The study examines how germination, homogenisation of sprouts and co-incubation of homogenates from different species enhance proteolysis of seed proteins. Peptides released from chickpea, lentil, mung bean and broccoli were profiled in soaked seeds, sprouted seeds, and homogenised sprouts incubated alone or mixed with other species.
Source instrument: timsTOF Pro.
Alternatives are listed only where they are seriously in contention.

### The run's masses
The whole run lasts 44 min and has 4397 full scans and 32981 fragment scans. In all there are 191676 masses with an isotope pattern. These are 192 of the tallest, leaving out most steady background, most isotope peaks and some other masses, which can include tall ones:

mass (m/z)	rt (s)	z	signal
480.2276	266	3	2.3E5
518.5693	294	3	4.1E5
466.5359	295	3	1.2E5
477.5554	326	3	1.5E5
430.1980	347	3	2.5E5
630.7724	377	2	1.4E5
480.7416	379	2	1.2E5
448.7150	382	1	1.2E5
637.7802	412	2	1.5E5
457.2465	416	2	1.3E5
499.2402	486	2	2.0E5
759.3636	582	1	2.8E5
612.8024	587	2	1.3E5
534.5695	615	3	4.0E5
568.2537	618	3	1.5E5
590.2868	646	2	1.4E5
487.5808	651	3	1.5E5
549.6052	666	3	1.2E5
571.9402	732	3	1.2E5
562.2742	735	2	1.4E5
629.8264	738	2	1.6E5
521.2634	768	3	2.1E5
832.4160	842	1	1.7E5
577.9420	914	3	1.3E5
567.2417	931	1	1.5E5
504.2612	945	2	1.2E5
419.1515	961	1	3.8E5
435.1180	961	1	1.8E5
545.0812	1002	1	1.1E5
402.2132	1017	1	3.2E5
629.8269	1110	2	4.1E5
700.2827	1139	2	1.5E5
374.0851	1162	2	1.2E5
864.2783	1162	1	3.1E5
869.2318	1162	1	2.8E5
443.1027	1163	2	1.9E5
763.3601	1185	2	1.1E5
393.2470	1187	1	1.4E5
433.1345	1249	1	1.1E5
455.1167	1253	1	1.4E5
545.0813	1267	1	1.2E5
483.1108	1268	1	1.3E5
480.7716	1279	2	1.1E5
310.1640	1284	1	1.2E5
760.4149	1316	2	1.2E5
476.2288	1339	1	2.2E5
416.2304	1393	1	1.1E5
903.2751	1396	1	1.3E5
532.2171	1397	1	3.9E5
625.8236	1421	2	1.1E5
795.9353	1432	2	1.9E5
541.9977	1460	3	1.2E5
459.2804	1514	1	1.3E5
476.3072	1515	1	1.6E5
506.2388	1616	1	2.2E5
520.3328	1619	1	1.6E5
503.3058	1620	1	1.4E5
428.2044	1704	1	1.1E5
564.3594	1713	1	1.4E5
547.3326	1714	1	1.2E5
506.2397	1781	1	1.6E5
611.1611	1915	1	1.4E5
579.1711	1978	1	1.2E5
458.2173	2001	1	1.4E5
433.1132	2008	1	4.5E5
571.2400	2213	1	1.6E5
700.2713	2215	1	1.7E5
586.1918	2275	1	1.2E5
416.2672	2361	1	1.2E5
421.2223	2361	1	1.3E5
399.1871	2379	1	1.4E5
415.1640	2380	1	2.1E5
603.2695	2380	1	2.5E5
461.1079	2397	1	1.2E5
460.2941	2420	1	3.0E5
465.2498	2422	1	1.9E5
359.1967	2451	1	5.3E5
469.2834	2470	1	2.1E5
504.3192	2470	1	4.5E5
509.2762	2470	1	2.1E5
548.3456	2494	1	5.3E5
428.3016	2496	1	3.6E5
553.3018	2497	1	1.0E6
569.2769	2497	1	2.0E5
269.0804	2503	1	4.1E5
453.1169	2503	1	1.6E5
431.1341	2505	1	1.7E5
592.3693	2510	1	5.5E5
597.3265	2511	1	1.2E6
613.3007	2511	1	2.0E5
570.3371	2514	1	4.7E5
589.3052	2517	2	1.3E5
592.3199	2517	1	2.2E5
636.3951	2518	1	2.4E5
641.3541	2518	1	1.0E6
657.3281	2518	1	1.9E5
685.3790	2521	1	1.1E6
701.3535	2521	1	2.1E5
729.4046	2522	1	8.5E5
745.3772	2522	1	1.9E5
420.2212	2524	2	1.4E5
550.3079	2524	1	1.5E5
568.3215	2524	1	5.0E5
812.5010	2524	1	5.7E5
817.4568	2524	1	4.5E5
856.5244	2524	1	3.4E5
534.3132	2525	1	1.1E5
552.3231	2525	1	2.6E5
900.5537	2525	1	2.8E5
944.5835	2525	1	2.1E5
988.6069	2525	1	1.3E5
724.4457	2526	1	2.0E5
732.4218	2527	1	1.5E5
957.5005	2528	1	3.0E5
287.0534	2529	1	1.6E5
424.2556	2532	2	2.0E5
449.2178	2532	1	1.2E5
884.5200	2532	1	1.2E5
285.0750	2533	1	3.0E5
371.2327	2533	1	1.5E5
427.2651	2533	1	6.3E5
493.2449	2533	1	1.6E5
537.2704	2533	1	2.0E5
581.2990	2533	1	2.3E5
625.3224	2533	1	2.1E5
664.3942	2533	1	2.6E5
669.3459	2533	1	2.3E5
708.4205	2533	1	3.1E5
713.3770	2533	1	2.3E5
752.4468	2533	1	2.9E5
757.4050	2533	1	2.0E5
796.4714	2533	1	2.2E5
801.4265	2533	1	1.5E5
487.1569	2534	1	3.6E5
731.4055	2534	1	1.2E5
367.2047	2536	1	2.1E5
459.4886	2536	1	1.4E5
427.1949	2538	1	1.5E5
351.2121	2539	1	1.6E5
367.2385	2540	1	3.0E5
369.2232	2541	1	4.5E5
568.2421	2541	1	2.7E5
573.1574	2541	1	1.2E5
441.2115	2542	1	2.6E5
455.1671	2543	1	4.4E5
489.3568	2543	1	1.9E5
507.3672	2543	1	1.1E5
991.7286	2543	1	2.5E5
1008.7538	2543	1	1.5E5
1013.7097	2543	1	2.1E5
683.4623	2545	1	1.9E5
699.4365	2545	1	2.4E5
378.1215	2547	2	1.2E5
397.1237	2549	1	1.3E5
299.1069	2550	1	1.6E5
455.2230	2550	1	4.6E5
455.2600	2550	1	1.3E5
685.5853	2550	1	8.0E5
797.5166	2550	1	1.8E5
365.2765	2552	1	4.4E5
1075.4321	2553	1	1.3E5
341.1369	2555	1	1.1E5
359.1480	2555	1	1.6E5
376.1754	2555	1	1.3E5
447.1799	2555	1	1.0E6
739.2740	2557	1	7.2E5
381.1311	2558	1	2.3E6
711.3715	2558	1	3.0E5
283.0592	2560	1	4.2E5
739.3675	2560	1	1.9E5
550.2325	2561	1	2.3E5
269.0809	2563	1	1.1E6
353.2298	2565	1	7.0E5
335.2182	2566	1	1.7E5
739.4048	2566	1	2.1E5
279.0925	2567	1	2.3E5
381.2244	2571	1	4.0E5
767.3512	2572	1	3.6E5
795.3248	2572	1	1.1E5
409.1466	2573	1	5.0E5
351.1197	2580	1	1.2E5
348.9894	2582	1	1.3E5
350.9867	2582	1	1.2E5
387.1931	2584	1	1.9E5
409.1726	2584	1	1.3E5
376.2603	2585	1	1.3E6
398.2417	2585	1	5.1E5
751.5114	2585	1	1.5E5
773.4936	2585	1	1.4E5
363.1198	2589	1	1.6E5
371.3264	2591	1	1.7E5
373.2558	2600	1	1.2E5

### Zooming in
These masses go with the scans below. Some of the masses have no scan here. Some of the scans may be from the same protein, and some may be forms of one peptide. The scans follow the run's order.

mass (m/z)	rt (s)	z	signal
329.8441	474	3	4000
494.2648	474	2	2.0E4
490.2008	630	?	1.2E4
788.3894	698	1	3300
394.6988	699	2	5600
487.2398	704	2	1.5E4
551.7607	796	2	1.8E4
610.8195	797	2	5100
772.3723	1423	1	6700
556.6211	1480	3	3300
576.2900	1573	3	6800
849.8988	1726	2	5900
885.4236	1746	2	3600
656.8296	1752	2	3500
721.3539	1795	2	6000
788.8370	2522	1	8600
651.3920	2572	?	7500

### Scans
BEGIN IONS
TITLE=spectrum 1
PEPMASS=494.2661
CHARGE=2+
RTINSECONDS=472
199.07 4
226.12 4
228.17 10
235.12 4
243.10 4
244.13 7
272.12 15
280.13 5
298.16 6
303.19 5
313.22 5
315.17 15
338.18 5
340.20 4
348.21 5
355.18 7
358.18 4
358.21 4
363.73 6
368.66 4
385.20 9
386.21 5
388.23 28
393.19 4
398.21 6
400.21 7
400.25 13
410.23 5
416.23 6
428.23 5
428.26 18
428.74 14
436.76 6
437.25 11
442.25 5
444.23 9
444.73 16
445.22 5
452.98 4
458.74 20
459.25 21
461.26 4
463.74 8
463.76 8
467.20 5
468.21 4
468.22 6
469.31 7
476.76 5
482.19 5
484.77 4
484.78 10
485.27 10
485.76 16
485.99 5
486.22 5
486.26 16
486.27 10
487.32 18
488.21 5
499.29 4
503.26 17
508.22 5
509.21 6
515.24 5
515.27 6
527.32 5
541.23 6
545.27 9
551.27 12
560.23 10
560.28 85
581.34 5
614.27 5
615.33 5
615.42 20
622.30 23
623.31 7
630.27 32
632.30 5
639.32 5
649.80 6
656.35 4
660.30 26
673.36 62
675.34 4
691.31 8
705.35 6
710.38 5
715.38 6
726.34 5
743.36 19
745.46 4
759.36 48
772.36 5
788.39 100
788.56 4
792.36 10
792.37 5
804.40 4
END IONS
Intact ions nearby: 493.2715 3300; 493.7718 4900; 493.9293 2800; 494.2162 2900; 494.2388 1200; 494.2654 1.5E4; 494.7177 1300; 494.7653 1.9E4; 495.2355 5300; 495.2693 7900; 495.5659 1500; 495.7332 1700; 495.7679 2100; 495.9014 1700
Leading candidate: AKDIGDVNR (prob. 0.99)
Source protein: Late embryogenesis abundant protein At3g53040 (LOC101492177, A0A1S3E2A8)
Fragment assignments: y7 (788.39); y5 (560.28); y6 (673.36); y3 (388.23); y8 2+ iso1 (459.25); y8 2+ (458.74); b4 (428.26); y4 (503.26); b3 (315.17); internal GDV (272.12); b5 (485.27)

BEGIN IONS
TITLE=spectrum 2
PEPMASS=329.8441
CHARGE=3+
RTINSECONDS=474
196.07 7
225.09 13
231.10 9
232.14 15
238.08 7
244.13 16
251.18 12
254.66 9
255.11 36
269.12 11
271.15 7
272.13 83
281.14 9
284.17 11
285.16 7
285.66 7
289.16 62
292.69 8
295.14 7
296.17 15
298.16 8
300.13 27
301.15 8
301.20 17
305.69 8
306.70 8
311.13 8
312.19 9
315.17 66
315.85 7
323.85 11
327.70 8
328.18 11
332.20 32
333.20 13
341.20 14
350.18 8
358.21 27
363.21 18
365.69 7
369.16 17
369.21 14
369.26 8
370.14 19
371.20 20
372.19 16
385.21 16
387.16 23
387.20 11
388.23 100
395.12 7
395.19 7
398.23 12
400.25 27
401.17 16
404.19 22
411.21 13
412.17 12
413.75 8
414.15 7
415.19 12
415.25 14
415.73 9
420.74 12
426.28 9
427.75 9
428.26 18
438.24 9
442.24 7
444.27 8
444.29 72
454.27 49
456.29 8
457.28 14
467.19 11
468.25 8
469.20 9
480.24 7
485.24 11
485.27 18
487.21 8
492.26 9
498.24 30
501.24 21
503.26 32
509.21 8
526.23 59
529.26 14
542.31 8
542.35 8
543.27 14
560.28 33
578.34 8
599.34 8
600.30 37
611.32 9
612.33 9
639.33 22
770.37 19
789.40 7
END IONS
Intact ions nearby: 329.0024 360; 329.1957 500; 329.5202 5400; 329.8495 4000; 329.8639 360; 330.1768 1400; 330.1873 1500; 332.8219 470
Same neutral mass as scan 1, at another charge and at about the same time. Shared peaks include that scan's b3, b4, b5, y3, y4 and y5.
Leading candidate: AKDIGDVNR (prob. 0.98)
Source protein: Late embryogenesis abundant protein At3g53040 (LOC101492177, A0A1S3E2A8)
Fragment assignments: y3 (388.23); y2-NH3 (272.13); b3 (315.17); y2 (289.16); b6 (600.30); y5 (560.28); y4 (503.26); a4 (400.25); y3-NH3 (371.20); y7-H2O (770.37); b5 (485.27); b4 (428.26); internal DIGD (401.17); internal IGDV (385.21); a5 (457.28); prec-H2O 3+ (323.85); y6-H2O 2+ (328.18); y4-H2O (485.24); b7 2+ (350.18); b5-NH3 (468.25)

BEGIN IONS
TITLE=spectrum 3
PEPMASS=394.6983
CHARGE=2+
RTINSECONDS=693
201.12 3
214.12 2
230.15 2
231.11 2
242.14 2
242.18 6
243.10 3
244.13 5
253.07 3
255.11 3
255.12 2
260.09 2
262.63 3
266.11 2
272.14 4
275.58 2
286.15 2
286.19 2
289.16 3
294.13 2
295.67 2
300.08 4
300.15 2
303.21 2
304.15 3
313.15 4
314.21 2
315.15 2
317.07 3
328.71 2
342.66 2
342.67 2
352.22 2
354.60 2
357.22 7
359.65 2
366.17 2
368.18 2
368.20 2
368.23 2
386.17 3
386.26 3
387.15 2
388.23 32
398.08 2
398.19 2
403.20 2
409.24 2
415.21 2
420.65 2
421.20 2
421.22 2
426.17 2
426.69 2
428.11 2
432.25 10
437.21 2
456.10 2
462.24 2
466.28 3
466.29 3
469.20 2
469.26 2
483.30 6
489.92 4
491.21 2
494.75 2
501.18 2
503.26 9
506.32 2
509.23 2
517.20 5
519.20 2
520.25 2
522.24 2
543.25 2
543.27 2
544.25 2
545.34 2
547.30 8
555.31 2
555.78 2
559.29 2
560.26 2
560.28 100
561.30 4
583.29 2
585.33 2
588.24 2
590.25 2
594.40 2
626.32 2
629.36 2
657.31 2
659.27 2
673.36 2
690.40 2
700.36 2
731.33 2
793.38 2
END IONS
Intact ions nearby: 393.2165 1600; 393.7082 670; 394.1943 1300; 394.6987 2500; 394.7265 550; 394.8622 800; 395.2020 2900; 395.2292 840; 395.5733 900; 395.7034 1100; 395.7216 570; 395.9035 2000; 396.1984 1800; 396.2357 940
Compared with scan 2, this peptide measures about 199.13 Da lighter. Shared peaks include that scan's y2, y3, y4 and y5.
Leading candidate: DIGDVNR (prob. 0.99)
Source protein: Late embryogenesis abundant protein At3g53040 (LOC101492177, A0A1S3E2A8)
Fragment assignments: y5 (560.28); y3 (388.23); y4 (503.26); y2-NH3 (272.14); y2 (289.16); a2 (201.12); internal VN (214.12); y5-NH3 (543.25); y6 (673.36)

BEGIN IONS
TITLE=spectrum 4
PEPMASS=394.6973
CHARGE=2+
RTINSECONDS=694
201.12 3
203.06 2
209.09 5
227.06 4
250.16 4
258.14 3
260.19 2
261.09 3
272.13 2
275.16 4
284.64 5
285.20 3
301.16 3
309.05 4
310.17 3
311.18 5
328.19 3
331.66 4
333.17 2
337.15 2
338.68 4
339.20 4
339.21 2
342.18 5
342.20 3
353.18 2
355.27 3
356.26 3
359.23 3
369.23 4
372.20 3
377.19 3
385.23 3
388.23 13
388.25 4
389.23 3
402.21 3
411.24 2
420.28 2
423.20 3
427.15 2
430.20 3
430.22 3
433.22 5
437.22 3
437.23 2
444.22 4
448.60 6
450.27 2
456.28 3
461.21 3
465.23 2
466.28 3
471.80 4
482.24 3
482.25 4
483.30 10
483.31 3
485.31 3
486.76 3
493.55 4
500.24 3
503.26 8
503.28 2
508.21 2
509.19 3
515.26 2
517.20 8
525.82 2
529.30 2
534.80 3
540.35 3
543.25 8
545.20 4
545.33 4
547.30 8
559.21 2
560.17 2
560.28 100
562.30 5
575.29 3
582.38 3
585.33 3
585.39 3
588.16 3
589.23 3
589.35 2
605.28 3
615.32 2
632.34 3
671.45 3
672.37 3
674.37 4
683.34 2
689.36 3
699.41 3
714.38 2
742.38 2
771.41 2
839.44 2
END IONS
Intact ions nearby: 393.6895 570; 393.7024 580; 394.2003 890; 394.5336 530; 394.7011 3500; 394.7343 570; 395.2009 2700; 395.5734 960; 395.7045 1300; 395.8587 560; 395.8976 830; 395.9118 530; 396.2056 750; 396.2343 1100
Same precursor as scan 3 and at about the same time. Shared peaks include that scan's y3, y4 and y5.
Leading candidate: DIGDVNR (prob. 0.98)
Source protein: Late embryogenesis abundant protein At3g53040 (LOC101492177, A0A1S3E2A8)
Fragment assignments: y5 (560.28); y3 (388.23); y4 (503.26); y5-NH3 (543.25); a2 (201.12); b5 (500.24); y2-NH3 (272.13)

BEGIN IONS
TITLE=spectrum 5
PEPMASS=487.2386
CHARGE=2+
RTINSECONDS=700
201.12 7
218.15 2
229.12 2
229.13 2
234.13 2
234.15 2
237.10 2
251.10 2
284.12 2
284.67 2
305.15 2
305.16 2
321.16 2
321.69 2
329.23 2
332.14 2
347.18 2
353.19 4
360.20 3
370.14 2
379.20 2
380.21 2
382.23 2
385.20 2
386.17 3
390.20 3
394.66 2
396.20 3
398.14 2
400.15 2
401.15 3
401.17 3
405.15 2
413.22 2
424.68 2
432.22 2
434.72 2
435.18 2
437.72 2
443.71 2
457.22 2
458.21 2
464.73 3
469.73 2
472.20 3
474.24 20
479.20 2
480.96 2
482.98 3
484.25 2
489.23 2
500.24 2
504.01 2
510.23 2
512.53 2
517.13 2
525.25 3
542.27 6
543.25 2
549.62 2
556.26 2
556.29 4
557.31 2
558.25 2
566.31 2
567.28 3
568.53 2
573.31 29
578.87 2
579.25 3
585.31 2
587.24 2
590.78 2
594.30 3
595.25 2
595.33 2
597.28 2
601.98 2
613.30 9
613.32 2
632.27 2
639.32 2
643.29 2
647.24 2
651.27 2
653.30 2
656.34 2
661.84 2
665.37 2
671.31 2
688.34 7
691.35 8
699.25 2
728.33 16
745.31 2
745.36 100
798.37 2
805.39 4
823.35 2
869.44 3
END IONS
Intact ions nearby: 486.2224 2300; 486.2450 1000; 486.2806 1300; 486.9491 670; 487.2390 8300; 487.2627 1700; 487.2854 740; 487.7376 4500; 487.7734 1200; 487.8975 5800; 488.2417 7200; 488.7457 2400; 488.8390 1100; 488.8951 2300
Against scan 3, the neutral mass is about 185.08 Da heavier. Moved by the same mass: scan 3's y2 to 474.24 (y4 here), y3 to 573.31 (y5 here), y4 to 688.34 (y6 here), y5 to 745.36 (y7 here).
Leading candidate: DIGDVNRAN (prob. 0.99)
Source protein: Late embryogenesis abundant protein At3g53040 (LOC101492177, A0A1S3E2A8)
Fragment assignments: y7 (745.36); y5 (573.31); y4 (474.24); y7-NH3 (728.33); a2 (201.12); y6 (688.34); y5-NH3 (556.29); y3 (360.20); b4 (401.17); y4-NH3 (457.22); b5 (500.24); b2 (229.12); y6-NH3 (671.31)

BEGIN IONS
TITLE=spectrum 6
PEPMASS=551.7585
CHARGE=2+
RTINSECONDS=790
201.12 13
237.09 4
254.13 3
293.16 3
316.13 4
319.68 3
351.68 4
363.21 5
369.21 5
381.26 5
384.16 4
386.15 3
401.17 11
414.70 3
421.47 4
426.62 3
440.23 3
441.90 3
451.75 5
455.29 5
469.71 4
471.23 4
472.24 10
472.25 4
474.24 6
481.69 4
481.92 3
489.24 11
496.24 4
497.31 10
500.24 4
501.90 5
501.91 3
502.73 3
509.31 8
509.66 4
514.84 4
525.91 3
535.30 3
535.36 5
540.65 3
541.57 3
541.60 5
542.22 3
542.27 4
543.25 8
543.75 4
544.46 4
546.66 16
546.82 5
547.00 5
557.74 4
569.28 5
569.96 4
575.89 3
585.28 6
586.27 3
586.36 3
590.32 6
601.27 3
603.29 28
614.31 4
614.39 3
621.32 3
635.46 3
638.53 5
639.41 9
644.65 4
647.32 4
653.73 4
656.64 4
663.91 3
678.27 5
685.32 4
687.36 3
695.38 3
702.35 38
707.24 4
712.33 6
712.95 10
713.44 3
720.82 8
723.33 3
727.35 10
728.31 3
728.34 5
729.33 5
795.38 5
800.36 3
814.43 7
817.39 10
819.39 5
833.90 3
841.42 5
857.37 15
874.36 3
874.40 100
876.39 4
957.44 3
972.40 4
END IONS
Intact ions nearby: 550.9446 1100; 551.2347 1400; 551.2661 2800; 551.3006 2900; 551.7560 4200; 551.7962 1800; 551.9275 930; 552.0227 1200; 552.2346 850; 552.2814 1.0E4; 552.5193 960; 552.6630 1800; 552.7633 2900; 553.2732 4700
Compared with scan 5, this peptide measures about 129.04 Da heavier. Recurring here: scan 5's b4 and b5. Moved by the same mass: that scan's y3 to 489.24 (y4 here), y4 to 603.29 (y5 here), y5 to 702.35 (y6 here), y6 to 817.39 (y7 here), y7 to 874.40 (y8 here).
Leading candidate: DIGDVNRANE (prob. 0.99)
Source protein: Late embryogenesis abundant protein At3g53040 (LOC101492177, A0A1S3E2A8)
Fragment assignments: y8 (874.40); y6 (702.35); y5 (603.29); y8-NH3 (857.37); a2 (201.12); y4 (489.24); b4 (401.17); y7 (817.39); prec-NH3 2+ (543.25); y5-H2O (585.28); b8 (841.42); y6 2+ (351.68); y6-NH3 (685.32); y4-H2O (471.23); b5 (500.24); y5-NH3 (586.27); y7-NH3 (800.36)

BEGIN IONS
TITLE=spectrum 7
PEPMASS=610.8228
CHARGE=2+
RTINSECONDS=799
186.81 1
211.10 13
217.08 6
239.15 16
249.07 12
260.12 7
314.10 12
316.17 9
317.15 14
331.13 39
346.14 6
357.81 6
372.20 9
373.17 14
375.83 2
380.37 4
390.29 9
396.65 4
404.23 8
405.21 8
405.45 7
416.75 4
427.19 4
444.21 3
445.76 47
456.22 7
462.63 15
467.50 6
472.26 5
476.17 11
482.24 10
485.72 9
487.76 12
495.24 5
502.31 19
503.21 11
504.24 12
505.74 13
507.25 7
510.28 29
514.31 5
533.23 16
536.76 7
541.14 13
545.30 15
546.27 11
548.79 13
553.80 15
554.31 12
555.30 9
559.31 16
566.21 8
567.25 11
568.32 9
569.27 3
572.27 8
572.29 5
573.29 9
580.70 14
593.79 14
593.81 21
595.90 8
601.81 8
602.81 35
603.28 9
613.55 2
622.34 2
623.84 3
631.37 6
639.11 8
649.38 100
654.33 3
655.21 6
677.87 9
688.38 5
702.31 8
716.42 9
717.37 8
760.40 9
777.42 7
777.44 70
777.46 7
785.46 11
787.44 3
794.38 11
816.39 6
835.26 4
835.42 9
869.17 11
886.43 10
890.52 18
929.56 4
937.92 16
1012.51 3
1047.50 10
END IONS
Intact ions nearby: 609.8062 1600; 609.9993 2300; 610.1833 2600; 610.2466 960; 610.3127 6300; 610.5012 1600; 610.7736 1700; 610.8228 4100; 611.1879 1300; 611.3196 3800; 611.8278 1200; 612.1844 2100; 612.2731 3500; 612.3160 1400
Leading candidate: NSEIQFKQAR (prob. 0.99)
Source protein: Late embryogenesis abundant protein At3g53040 (LOC101492177, A0A1S3E2A8)
Fragment assignments: y5 (649.38); y6 (777.44); y7 2+ (445.76); b3 (331.13); y8 2+ (510.28); y4 (502.31); y7 (890.52); y9 2+ (553.80); b3-NH3 (314.10); y6-NH3 (760.40); internal QFK (404.23); b5 (572.27); prec-H2O 2+ (601.81); b6-NH3 (702.31); b4-NH3 (427.19); b4 (444.21)

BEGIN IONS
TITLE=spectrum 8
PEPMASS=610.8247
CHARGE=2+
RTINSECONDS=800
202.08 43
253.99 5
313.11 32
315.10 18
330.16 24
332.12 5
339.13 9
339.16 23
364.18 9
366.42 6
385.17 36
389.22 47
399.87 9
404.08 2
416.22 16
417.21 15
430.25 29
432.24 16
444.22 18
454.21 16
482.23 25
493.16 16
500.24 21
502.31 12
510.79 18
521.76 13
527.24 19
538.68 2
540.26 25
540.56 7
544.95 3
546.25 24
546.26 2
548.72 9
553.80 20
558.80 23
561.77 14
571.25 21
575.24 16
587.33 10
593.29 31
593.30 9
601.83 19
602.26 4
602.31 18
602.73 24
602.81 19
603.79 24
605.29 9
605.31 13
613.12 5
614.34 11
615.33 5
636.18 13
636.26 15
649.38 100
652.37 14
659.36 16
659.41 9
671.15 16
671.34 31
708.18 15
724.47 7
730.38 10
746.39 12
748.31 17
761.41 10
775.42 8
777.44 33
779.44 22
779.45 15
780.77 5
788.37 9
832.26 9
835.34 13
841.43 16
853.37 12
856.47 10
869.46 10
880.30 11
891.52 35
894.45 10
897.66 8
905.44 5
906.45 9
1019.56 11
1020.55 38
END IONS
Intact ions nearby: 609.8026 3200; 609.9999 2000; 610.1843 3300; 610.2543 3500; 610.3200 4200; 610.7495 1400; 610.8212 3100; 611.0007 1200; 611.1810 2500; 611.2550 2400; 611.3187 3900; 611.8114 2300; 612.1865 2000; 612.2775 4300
Same precursor as scan 7 and at about the same time. Recurring here: scan 7's y4, y5, y6 and y9 2+.
Leading candidate: NSEIQFKQAR (prob. 0.98)
Source protein: Late embryogenesis abundant protein At3g53040 (LOC101492177, A0A1S3E2A8)
Fragment assignments: y5 (649.38); y6 2+ (389.22); b2 (202.08); y6 (777.44); b3-H2O (313.11); y9 2+ (553.80); prec-NH3 2+ iso1 (602.81); prec-H2O 2+ (601.83); prec-NH3 2+ (602.31); y4 (502.31); y8 (1019.56)

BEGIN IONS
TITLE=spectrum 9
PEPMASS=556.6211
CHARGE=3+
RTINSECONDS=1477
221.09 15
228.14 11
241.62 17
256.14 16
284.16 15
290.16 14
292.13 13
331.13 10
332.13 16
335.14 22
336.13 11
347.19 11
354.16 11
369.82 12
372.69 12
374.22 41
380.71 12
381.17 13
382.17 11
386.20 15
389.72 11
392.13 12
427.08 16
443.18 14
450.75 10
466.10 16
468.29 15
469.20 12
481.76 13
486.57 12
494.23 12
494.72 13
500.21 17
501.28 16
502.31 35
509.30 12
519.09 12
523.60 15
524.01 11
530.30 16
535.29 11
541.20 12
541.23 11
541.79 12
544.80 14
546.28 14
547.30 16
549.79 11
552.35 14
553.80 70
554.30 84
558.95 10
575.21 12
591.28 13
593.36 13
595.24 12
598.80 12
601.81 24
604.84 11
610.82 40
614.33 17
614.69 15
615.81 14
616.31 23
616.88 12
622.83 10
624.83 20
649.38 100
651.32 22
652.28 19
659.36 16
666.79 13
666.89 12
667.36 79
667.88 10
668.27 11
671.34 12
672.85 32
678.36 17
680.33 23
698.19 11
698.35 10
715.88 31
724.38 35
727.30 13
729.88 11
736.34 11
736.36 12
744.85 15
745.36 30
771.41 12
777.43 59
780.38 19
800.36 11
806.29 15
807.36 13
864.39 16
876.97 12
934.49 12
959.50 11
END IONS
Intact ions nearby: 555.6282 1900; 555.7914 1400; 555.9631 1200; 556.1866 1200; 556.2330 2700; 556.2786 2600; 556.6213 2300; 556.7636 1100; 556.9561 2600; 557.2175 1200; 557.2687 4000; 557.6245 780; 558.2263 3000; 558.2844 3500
Relative to scan 8, the neutral mass is about 447.21 Da heavier. Recurring here: that scan's y4, y5, y6 and y9 2+.
Leading candidate: GYNLNSEIQFKQAR (prob. 0.99)
Source protein: Late embryogenesis abundant protein At3g53040 (LOC101492177, A0A1S3E2A8)
Fragment assignments: y5 (649.38); y9 2+ iso1 (554.30); y11 2+ (667.36); y9 2+ (553.80); y6 (777.43); y3 (374.22); y10 2+ (610.82); y4 (502.31); y12 2+ (724.38); y12-NH3 2+ (715.88); y10-H2O 2+ (601.81); b3 (335.14); y8-H2O 2+ (501.28); b2 (221.09); y9-H2O 2+ (544.80); y6-NH3 2+ (380.71); internal NSE (331.13)

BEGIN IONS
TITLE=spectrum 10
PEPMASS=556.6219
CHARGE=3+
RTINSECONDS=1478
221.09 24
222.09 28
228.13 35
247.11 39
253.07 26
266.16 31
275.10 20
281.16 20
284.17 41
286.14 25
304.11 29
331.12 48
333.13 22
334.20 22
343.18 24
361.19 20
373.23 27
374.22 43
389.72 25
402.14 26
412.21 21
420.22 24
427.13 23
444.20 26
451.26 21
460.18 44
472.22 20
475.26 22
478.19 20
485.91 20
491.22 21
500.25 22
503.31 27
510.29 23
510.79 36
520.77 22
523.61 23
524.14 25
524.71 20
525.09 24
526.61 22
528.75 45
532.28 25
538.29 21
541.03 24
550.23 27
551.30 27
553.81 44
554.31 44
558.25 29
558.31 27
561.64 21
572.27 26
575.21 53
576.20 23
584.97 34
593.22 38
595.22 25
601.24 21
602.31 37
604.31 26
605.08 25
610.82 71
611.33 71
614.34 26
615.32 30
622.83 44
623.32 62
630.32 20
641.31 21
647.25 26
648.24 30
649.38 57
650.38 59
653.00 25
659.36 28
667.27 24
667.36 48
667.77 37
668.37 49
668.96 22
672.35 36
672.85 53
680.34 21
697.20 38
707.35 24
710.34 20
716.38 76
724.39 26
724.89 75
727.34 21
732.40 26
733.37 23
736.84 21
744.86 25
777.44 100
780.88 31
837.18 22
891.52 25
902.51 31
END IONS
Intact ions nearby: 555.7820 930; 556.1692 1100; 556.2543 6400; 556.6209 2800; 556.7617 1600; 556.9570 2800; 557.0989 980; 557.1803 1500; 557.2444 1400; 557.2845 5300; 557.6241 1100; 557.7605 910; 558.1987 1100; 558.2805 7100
Same precursor as scan 9 and at about the same time. Recurring here: that scan's b2, y3, y5, y6, y10 2+, y11 2+ and y12 2+.
Leading candidate: GYNLNSEIQFKQAR (prob. 0.90)
Source protein: Late embryogenesis abundant protein At3g53040 (LOC101492177, A0A1S3E2A8)
Fragment assignments: y6 (777.44); y10 2+ iso1 (611.33); y10 2+ (610.82); y5 (649.38); y11 2+ (667.36); y3 (374.22); y10-NH3 2+ (602.31); y12 2+ (724.39); b2 (221.09); y8 2+ (510.29)

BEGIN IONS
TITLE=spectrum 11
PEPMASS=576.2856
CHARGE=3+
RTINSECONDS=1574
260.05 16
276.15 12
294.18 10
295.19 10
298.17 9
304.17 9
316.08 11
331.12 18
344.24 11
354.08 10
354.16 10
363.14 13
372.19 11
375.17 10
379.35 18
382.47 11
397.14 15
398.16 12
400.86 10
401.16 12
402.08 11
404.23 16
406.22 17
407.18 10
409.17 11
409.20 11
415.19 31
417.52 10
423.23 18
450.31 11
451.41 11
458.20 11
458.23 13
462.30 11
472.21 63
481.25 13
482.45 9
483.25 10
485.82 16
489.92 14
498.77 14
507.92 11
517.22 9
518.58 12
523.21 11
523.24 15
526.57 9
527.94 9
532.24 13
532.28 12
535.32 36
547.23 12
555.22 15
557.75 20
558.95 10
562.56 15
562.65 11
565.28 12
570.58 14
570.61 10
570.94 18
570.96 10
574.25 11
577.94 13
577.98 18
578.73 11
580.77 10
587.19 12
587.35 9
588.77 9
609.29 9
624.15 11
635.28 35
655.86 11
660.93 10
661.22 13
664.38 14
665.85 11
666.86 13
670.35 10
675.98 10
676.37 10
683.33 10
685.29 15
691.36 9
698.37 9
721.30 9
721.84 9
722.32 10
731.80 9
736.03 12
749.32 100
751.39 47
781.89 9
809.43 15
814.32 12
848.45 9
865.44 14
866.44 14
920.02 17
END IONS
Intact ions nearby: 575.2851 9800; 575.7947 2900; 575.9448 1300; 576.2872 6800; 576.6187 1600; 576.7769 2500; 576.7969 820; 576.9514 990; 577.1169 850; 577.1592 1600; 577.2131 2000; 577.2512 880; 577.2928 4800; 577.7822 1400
Leading candidate: REEGYNLNSEIQFK (prob. 0.99)
Source protein: Late embryogenesis abundant protein At3g53040 (LOC101492177, A0A1S3E2A8)
Fragment assignments: b6 (749.32); b4 (472.21); y6 (751.39); y4 (535.32); b5 (635.28); b3 (415.19); prec-NH3 3+ iso1 (570.94); internal NSE (331.12); y3-H2O (404.23); b9-H2O 2+ (523.24); y7 (865.44); y7 iso1 (866.44); y5 (664.38); b9 2+ (532.24); y8-NH3 2+ (481.25); b3-NH3 (398.16); y2 (294.18); b6 2+ (375.17); prec-NH3 3+ (570.61)

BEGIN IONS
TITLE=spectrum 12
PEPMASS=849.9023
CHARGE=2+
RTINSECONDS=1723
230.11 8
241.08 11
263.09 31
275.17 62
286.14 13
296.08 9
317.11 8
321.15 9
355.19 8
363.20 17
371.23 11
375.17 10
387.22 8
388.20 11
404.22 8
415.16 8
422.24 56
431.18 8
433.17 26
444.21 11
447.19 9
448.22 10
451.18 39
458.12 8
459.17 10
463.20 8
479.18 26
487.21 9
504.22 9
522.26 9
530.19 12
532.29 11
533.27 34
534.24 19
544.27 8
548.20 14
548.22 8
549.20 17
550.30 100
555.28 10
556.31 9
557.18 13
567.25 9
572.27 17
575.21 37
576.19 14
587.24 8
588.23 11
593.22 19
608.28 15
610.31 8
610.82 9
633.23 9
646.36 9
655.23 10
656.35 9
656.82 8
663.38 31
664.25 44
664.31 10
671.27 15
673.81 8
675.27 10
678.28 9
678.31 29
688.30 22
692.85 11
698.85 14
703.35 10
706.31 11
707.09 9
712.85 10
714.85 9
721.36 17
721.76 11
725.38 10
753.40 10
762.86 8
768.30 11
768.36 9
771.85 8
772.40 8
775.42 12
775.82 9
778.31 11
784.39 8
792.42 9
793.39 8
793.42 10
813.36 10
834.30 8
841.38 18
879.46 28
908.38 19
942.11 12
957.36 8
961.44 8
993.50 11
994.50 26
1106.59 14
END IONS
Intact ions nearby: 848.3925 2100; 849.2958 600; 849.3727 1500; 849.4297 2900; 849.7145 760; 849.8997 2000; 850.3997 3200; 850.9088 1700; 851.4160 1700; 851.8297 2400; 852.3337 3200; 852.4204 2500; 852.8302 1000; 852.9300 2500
Leading candidate: EEGYNLNSEIQFKQ (prob. 0.99)
Source protein: Late embryogenesis abundant protein At3g53040 (LOC101492177, A0A1S3E2A8)
Fragment assignments: y4 (550.30); y2 (275.17); y3 (422.24); a4 (451.18); b5-H2O (575.21); y4-NH3 (533.27); y5 (663.38); a6 (678.31); y7 (879.46); b4 (479.18); b6-H2O (688.30); b5 (593.22); prec-NH3 2+ (841.38); b5-NH3 (576.19); y9 (1106.59); y4-H2O (532.29); b2-H2O (241.08); internal LNSE (444.21); b6 (706.31); y8 (993.50); internal GYNL (448.22); y5-NH3 (646.36); y10 2+ (610.82); b13-NH3 2+ (768.36); y6 (792.42)

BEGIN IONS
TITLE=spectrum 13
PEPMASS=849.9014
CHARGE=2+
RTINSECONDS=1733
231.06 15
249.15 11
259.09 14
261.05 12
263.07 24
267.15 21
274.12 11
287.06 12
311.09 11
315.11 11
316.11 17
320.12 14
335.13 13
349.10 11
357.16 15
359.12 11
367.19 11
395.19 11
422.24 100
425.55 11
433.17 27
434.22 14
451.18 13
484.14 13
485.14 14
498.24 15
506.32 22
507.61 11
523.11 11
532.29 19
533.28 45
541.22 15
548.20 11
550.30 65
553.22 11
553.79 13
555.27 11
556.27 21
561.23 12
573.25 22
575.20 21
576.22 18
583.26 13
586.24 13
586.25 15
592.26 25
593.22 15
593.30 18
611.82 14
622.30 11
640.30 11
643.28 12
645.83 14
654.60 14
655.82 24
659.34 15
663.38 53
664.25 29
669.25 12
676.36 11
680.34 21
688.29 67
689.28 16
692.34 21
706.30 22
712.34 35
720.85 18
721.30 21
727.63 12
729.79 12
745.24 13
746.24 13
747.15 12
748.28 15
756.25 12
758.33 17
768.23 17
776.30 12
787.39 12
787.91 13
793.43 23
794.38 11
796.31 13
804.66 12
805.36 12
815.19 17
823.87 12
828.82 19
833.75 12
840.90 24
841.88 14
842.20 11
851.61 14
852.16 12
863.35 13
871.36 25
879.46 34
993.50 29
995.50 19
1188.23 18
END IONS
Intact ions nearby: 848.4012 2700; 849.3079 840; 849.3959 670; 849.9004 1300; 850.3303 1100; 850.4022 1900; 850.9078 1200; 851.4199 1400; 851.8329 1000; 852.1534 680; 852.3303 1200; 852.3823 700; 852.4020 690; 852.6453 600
Same precursor as scan 12 and at about the same time. The peaks in common include that scan's b5, b6, y3, y4, y5, y7 and y8.
Leading candidate: EEGYNLNSEIQFKQ (prob. 0.99)
Source protein: Late embryogenesis abundant protein At3g53040 (LOC101492177, A0A1S3E2A8)
Fragment assignments: y3 (422.24); b6-H2O (688.29); y4 (550.30); y5 (663.38); y4-NH3 (533.28); y12-NH3 2+ (712.34); y7 (879.46); y8 (993.50); prec-H2O 2+ (840.90); b6 (706.30); y11 2+ (692.34); b5-H2O (575.20); y12 2+ (720.85); b3 (316.11); b6-NH3 (689.28); b5 (593.22); b2 (259.09); internal GYN (335.13); y9 2+ (553.79)

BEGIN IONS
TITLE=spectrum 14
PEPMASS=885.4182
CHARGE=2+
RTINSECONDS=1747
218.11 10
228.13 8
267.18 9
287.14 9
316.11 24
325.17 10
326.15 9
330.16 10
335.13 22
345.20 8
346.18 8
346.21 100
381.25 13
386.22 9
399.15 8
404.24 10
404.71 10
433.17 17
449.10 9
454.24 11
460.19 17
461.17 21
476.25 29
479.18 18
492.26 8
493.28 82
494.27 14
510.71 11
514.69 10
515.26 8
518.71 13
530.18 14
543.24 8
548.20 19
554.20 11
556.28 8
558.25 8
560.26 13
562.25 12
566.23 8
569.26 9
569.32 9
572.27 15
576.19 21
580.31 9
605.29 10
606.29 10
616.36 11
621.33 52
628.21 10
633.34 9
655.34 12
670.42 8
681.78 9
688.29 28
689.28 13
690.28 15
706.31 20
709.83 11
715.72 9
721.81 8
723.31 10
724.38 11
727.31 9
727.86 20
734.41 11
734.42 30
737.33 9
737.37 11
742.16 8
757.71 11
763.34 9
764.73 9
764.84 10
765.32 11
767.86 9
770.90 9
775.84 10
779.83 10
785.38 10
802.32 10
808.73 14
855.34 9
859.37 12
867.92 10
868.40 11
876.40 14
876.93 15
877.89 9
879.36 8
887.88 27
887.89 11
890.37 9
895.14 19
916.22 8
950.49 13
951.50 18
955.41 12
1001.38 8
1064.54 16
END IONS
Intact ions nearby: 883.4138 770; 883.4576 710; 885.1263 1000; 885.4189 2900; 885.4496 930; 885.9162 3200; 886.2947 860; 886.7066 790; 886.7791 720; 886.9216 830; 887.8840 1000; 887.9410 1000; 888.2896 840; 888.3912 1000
Against scan 12, this peptide measures about 71.03 Da heavier. The peaks in common include scan 12's b4 and b6. Shifted by that mass: that scan's y2 to 346.21 (y3 here), y3 to 493.28 (y4 here), y4 to 621.33 (y5 here), y5 to 734.42 (y6 here), y7 to 950.49 (y8 here).
Leading candidate: EEGYNLNSEIQFKQA (prob. 0.99)
Source protein: Late embryogenesis abundant protein At3g53040 (LOC101492177, A0A1S3E2A8)
Fragment assignments: y3 (346.21); y4 (493.28); y5 (621.33); y6 (734.42); y4-NH3 (476.25); b6-H2O (688.29); b3 (316.11); internal GYN (335.13); b5-NH3 (576.19); b4-H2O (461.17); y12 2+ (727.86); b6 (706.31); b4 (479.18); y9 (1064.54); prec-H2O 2+ (876.40); y8 (950.49); b6-NH3 (689.28); y2 (218.11); b13-H2O 2+ (767.86); y10-H2O 2+ (580.31); b8-NH3 (890.37)

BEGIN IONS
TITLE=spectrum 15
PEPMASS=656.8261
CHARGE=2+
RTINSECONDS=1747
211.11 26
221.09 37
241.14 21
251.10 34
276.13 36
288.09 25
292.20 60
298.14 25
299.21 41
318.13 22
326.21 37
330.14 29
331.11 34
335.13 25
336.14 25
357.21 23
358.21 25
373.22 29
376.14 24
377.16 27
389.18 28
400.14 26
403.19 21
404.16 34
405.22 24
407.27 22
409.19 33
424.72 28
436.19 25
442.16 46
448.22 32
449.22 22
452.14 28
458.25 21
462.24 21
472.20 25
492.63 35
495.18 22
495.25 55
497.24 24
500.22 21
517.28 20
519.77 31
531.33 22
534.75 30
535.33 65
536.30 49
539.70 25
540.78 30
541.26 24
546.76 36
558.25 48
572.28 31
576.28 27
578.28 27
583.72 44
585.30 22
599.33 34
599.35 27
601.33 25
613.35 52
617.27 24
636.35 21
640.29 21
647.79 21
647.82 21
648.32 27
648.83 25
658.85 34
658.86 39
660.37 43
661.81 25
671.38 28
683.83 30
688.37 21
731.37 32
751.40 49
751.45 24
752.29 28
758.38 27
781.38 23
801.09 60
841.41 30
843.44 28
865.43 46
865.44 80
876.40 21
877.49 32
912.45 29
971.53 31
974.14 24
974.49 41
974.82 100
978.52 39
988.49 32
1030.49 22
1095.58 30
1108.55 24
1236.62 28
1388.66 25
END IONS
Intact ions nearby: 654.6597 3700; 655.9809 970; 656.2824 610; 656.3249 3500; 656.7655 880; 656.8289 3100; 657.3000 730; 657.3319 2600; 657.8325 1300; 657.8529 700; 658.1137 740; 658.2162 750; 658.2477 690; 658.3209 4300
Compared with scan 11, the neutral mass is about 414.20 Da lighter. Recurring here: that scan's y4, y6 and y7. Shifted by that mass: scan 11's b5 to 221.09 (b2 here).
Leading candidate: GYNLNSEIQFK (prob. 0.75)
Source protein: Late embryogenesis abundant protein At3g53040 (LOC101492177, A0A1S3E2A8), if the peptide is right
Fragment assignments: y7 (865.44); y4 (535.33); y6 (751.40); y8 (978.52); b2 (221.09); b4 (448.22); prec-NH3 2+ (648.32); b3 (335.13); y3-NH3 (405.22); prec-H2O 2+ (647.82)

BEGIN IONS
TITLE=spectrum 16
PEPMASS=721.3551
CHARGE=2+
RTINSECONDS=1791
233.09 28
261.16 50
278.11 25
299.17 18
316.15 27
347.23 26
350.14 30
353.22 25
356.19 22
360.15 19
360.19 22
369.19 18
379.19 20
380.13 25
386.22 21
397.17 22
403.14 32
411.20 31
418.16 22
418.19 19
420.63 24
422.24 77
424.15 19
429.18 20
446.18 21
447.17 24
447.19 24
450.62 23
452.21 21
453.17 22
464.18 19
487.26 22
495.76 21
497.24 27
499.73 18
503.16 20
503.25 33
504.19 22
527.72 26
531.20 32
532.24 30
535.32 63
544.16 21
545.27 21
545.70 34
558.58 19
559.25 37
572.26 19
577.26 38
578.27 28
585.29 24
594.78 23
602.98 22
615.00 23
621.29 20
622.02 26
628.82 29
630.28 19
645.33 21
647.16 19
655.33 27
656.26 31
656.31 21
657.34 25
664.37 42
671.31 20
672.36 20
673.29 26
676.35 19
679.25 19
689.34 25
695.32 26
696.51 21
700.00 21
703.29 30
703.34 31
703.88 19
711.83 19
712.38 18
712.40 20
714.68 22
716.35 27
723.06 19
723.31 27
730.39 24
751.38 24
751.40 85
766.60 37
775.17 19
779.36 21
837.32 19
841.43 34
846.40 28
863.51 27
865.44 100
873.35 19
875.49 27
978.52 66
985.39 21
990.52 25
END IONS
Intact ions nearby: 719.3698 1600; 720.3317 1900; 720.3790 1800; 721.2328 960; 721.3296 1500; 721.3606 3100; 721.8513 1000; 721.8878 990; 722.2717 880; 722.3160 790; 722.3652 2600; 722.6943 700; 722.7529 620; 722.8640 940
Against scan 11, the neutral mass is about 285.14 Da lighter. Recurring here: scan 11's y4, y5, y6 and y7. Shifted by that mass: scan 11's b5 to 350.14 (b3 here), b6 to 464.18 (b4 here).
Leading candidate: EGYNLNSEIQFK (prob. 0.99)
Source protein: Late embryogenesis abundant protein At3g53040 (LOC101492177, A0A1S3E2A8)
Fragment assignments: y7 (865.44); y6 (751.40); y3 (422.24); y8 (978.52); y4 (535.32); y5 (664.37); b5 (577.26); b5-H2O (559.25); b3 (350.14); b6-H2O (673.29); b4 (464.18)

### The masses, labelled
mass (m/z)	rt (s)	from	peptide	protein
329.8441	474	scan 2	AKDIGDVNR	Late embryogenesis abundant protein At3g53040 (A0A1S3E2A8)
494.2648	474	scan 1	AKDIGDVNR	Late embryogenesis abundant protein At3g53040 (A0A1S3E2A8)
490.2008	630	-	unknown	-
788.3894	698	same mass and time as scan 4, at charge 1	DIGDVNR	Late embryogenesis abundant protein At3g53040 (A0A1S3E2A8)
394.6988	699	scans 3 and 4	DIGDVNR	Late embryogenesis abundant protein At3g53040 (A0A1S3E2A8)
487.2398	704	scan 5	DIGDVNRAN	Late embryogenesis abundant protein At3g53040 (A0A1S3E2A8)
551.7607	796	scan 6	DIGDVNRANE	Late embryogenesis abundant protein At3g53040 (A0A1S3E2A8)
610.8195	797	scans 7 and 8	NSEIQFKQAR	Late embryogenesis abundant protein At3g53040 (A0A1S3E2A8)
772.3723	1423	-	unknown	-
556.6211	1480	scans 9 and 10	GYNLNSEIQFKQAR	Late embryogenesis abundant protein At3g53040 (A0A1S3E2A8)
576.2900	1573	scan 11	REEGYNLNSEIQFK	Late embryogenesis abundant protein At3g53040 (A0A1S3E2A8)
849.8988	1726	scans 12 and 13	EEGYNLNSEIQFKQ	Late embryogenesis abundant protein At3g53040 (A0A1S3E2A8)
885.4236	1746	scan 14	EEGYNLNSEIQFKQA	Late embryogenesis abundant protein At3g53040 (A0A1S3E2A8)
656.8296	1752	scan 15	GYNLNSEIQFK (uncertain)	Late embryogenesis abundant protein At3g53040 (A0A1S3E2A8), if the peptide is right
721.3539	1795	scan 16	EGYNLNSEIQFK	Late embryogenesis abundant protein At3g53040 (A0A1S3E2A8)
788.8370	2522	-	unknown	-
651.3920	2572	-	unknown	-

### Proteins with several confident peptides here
- Scans 1, 2, 3, 4, 5, 6, 7, 8, 9, 10, 11, 12, 13, 14 and 16: 10 peptides of Late embryogenesis abundant protein At3g53040 (LOC101492177, A0A1S3E2A8). These scans cover residues 20-48 of its 316 residues. Scan 15 may belong here too.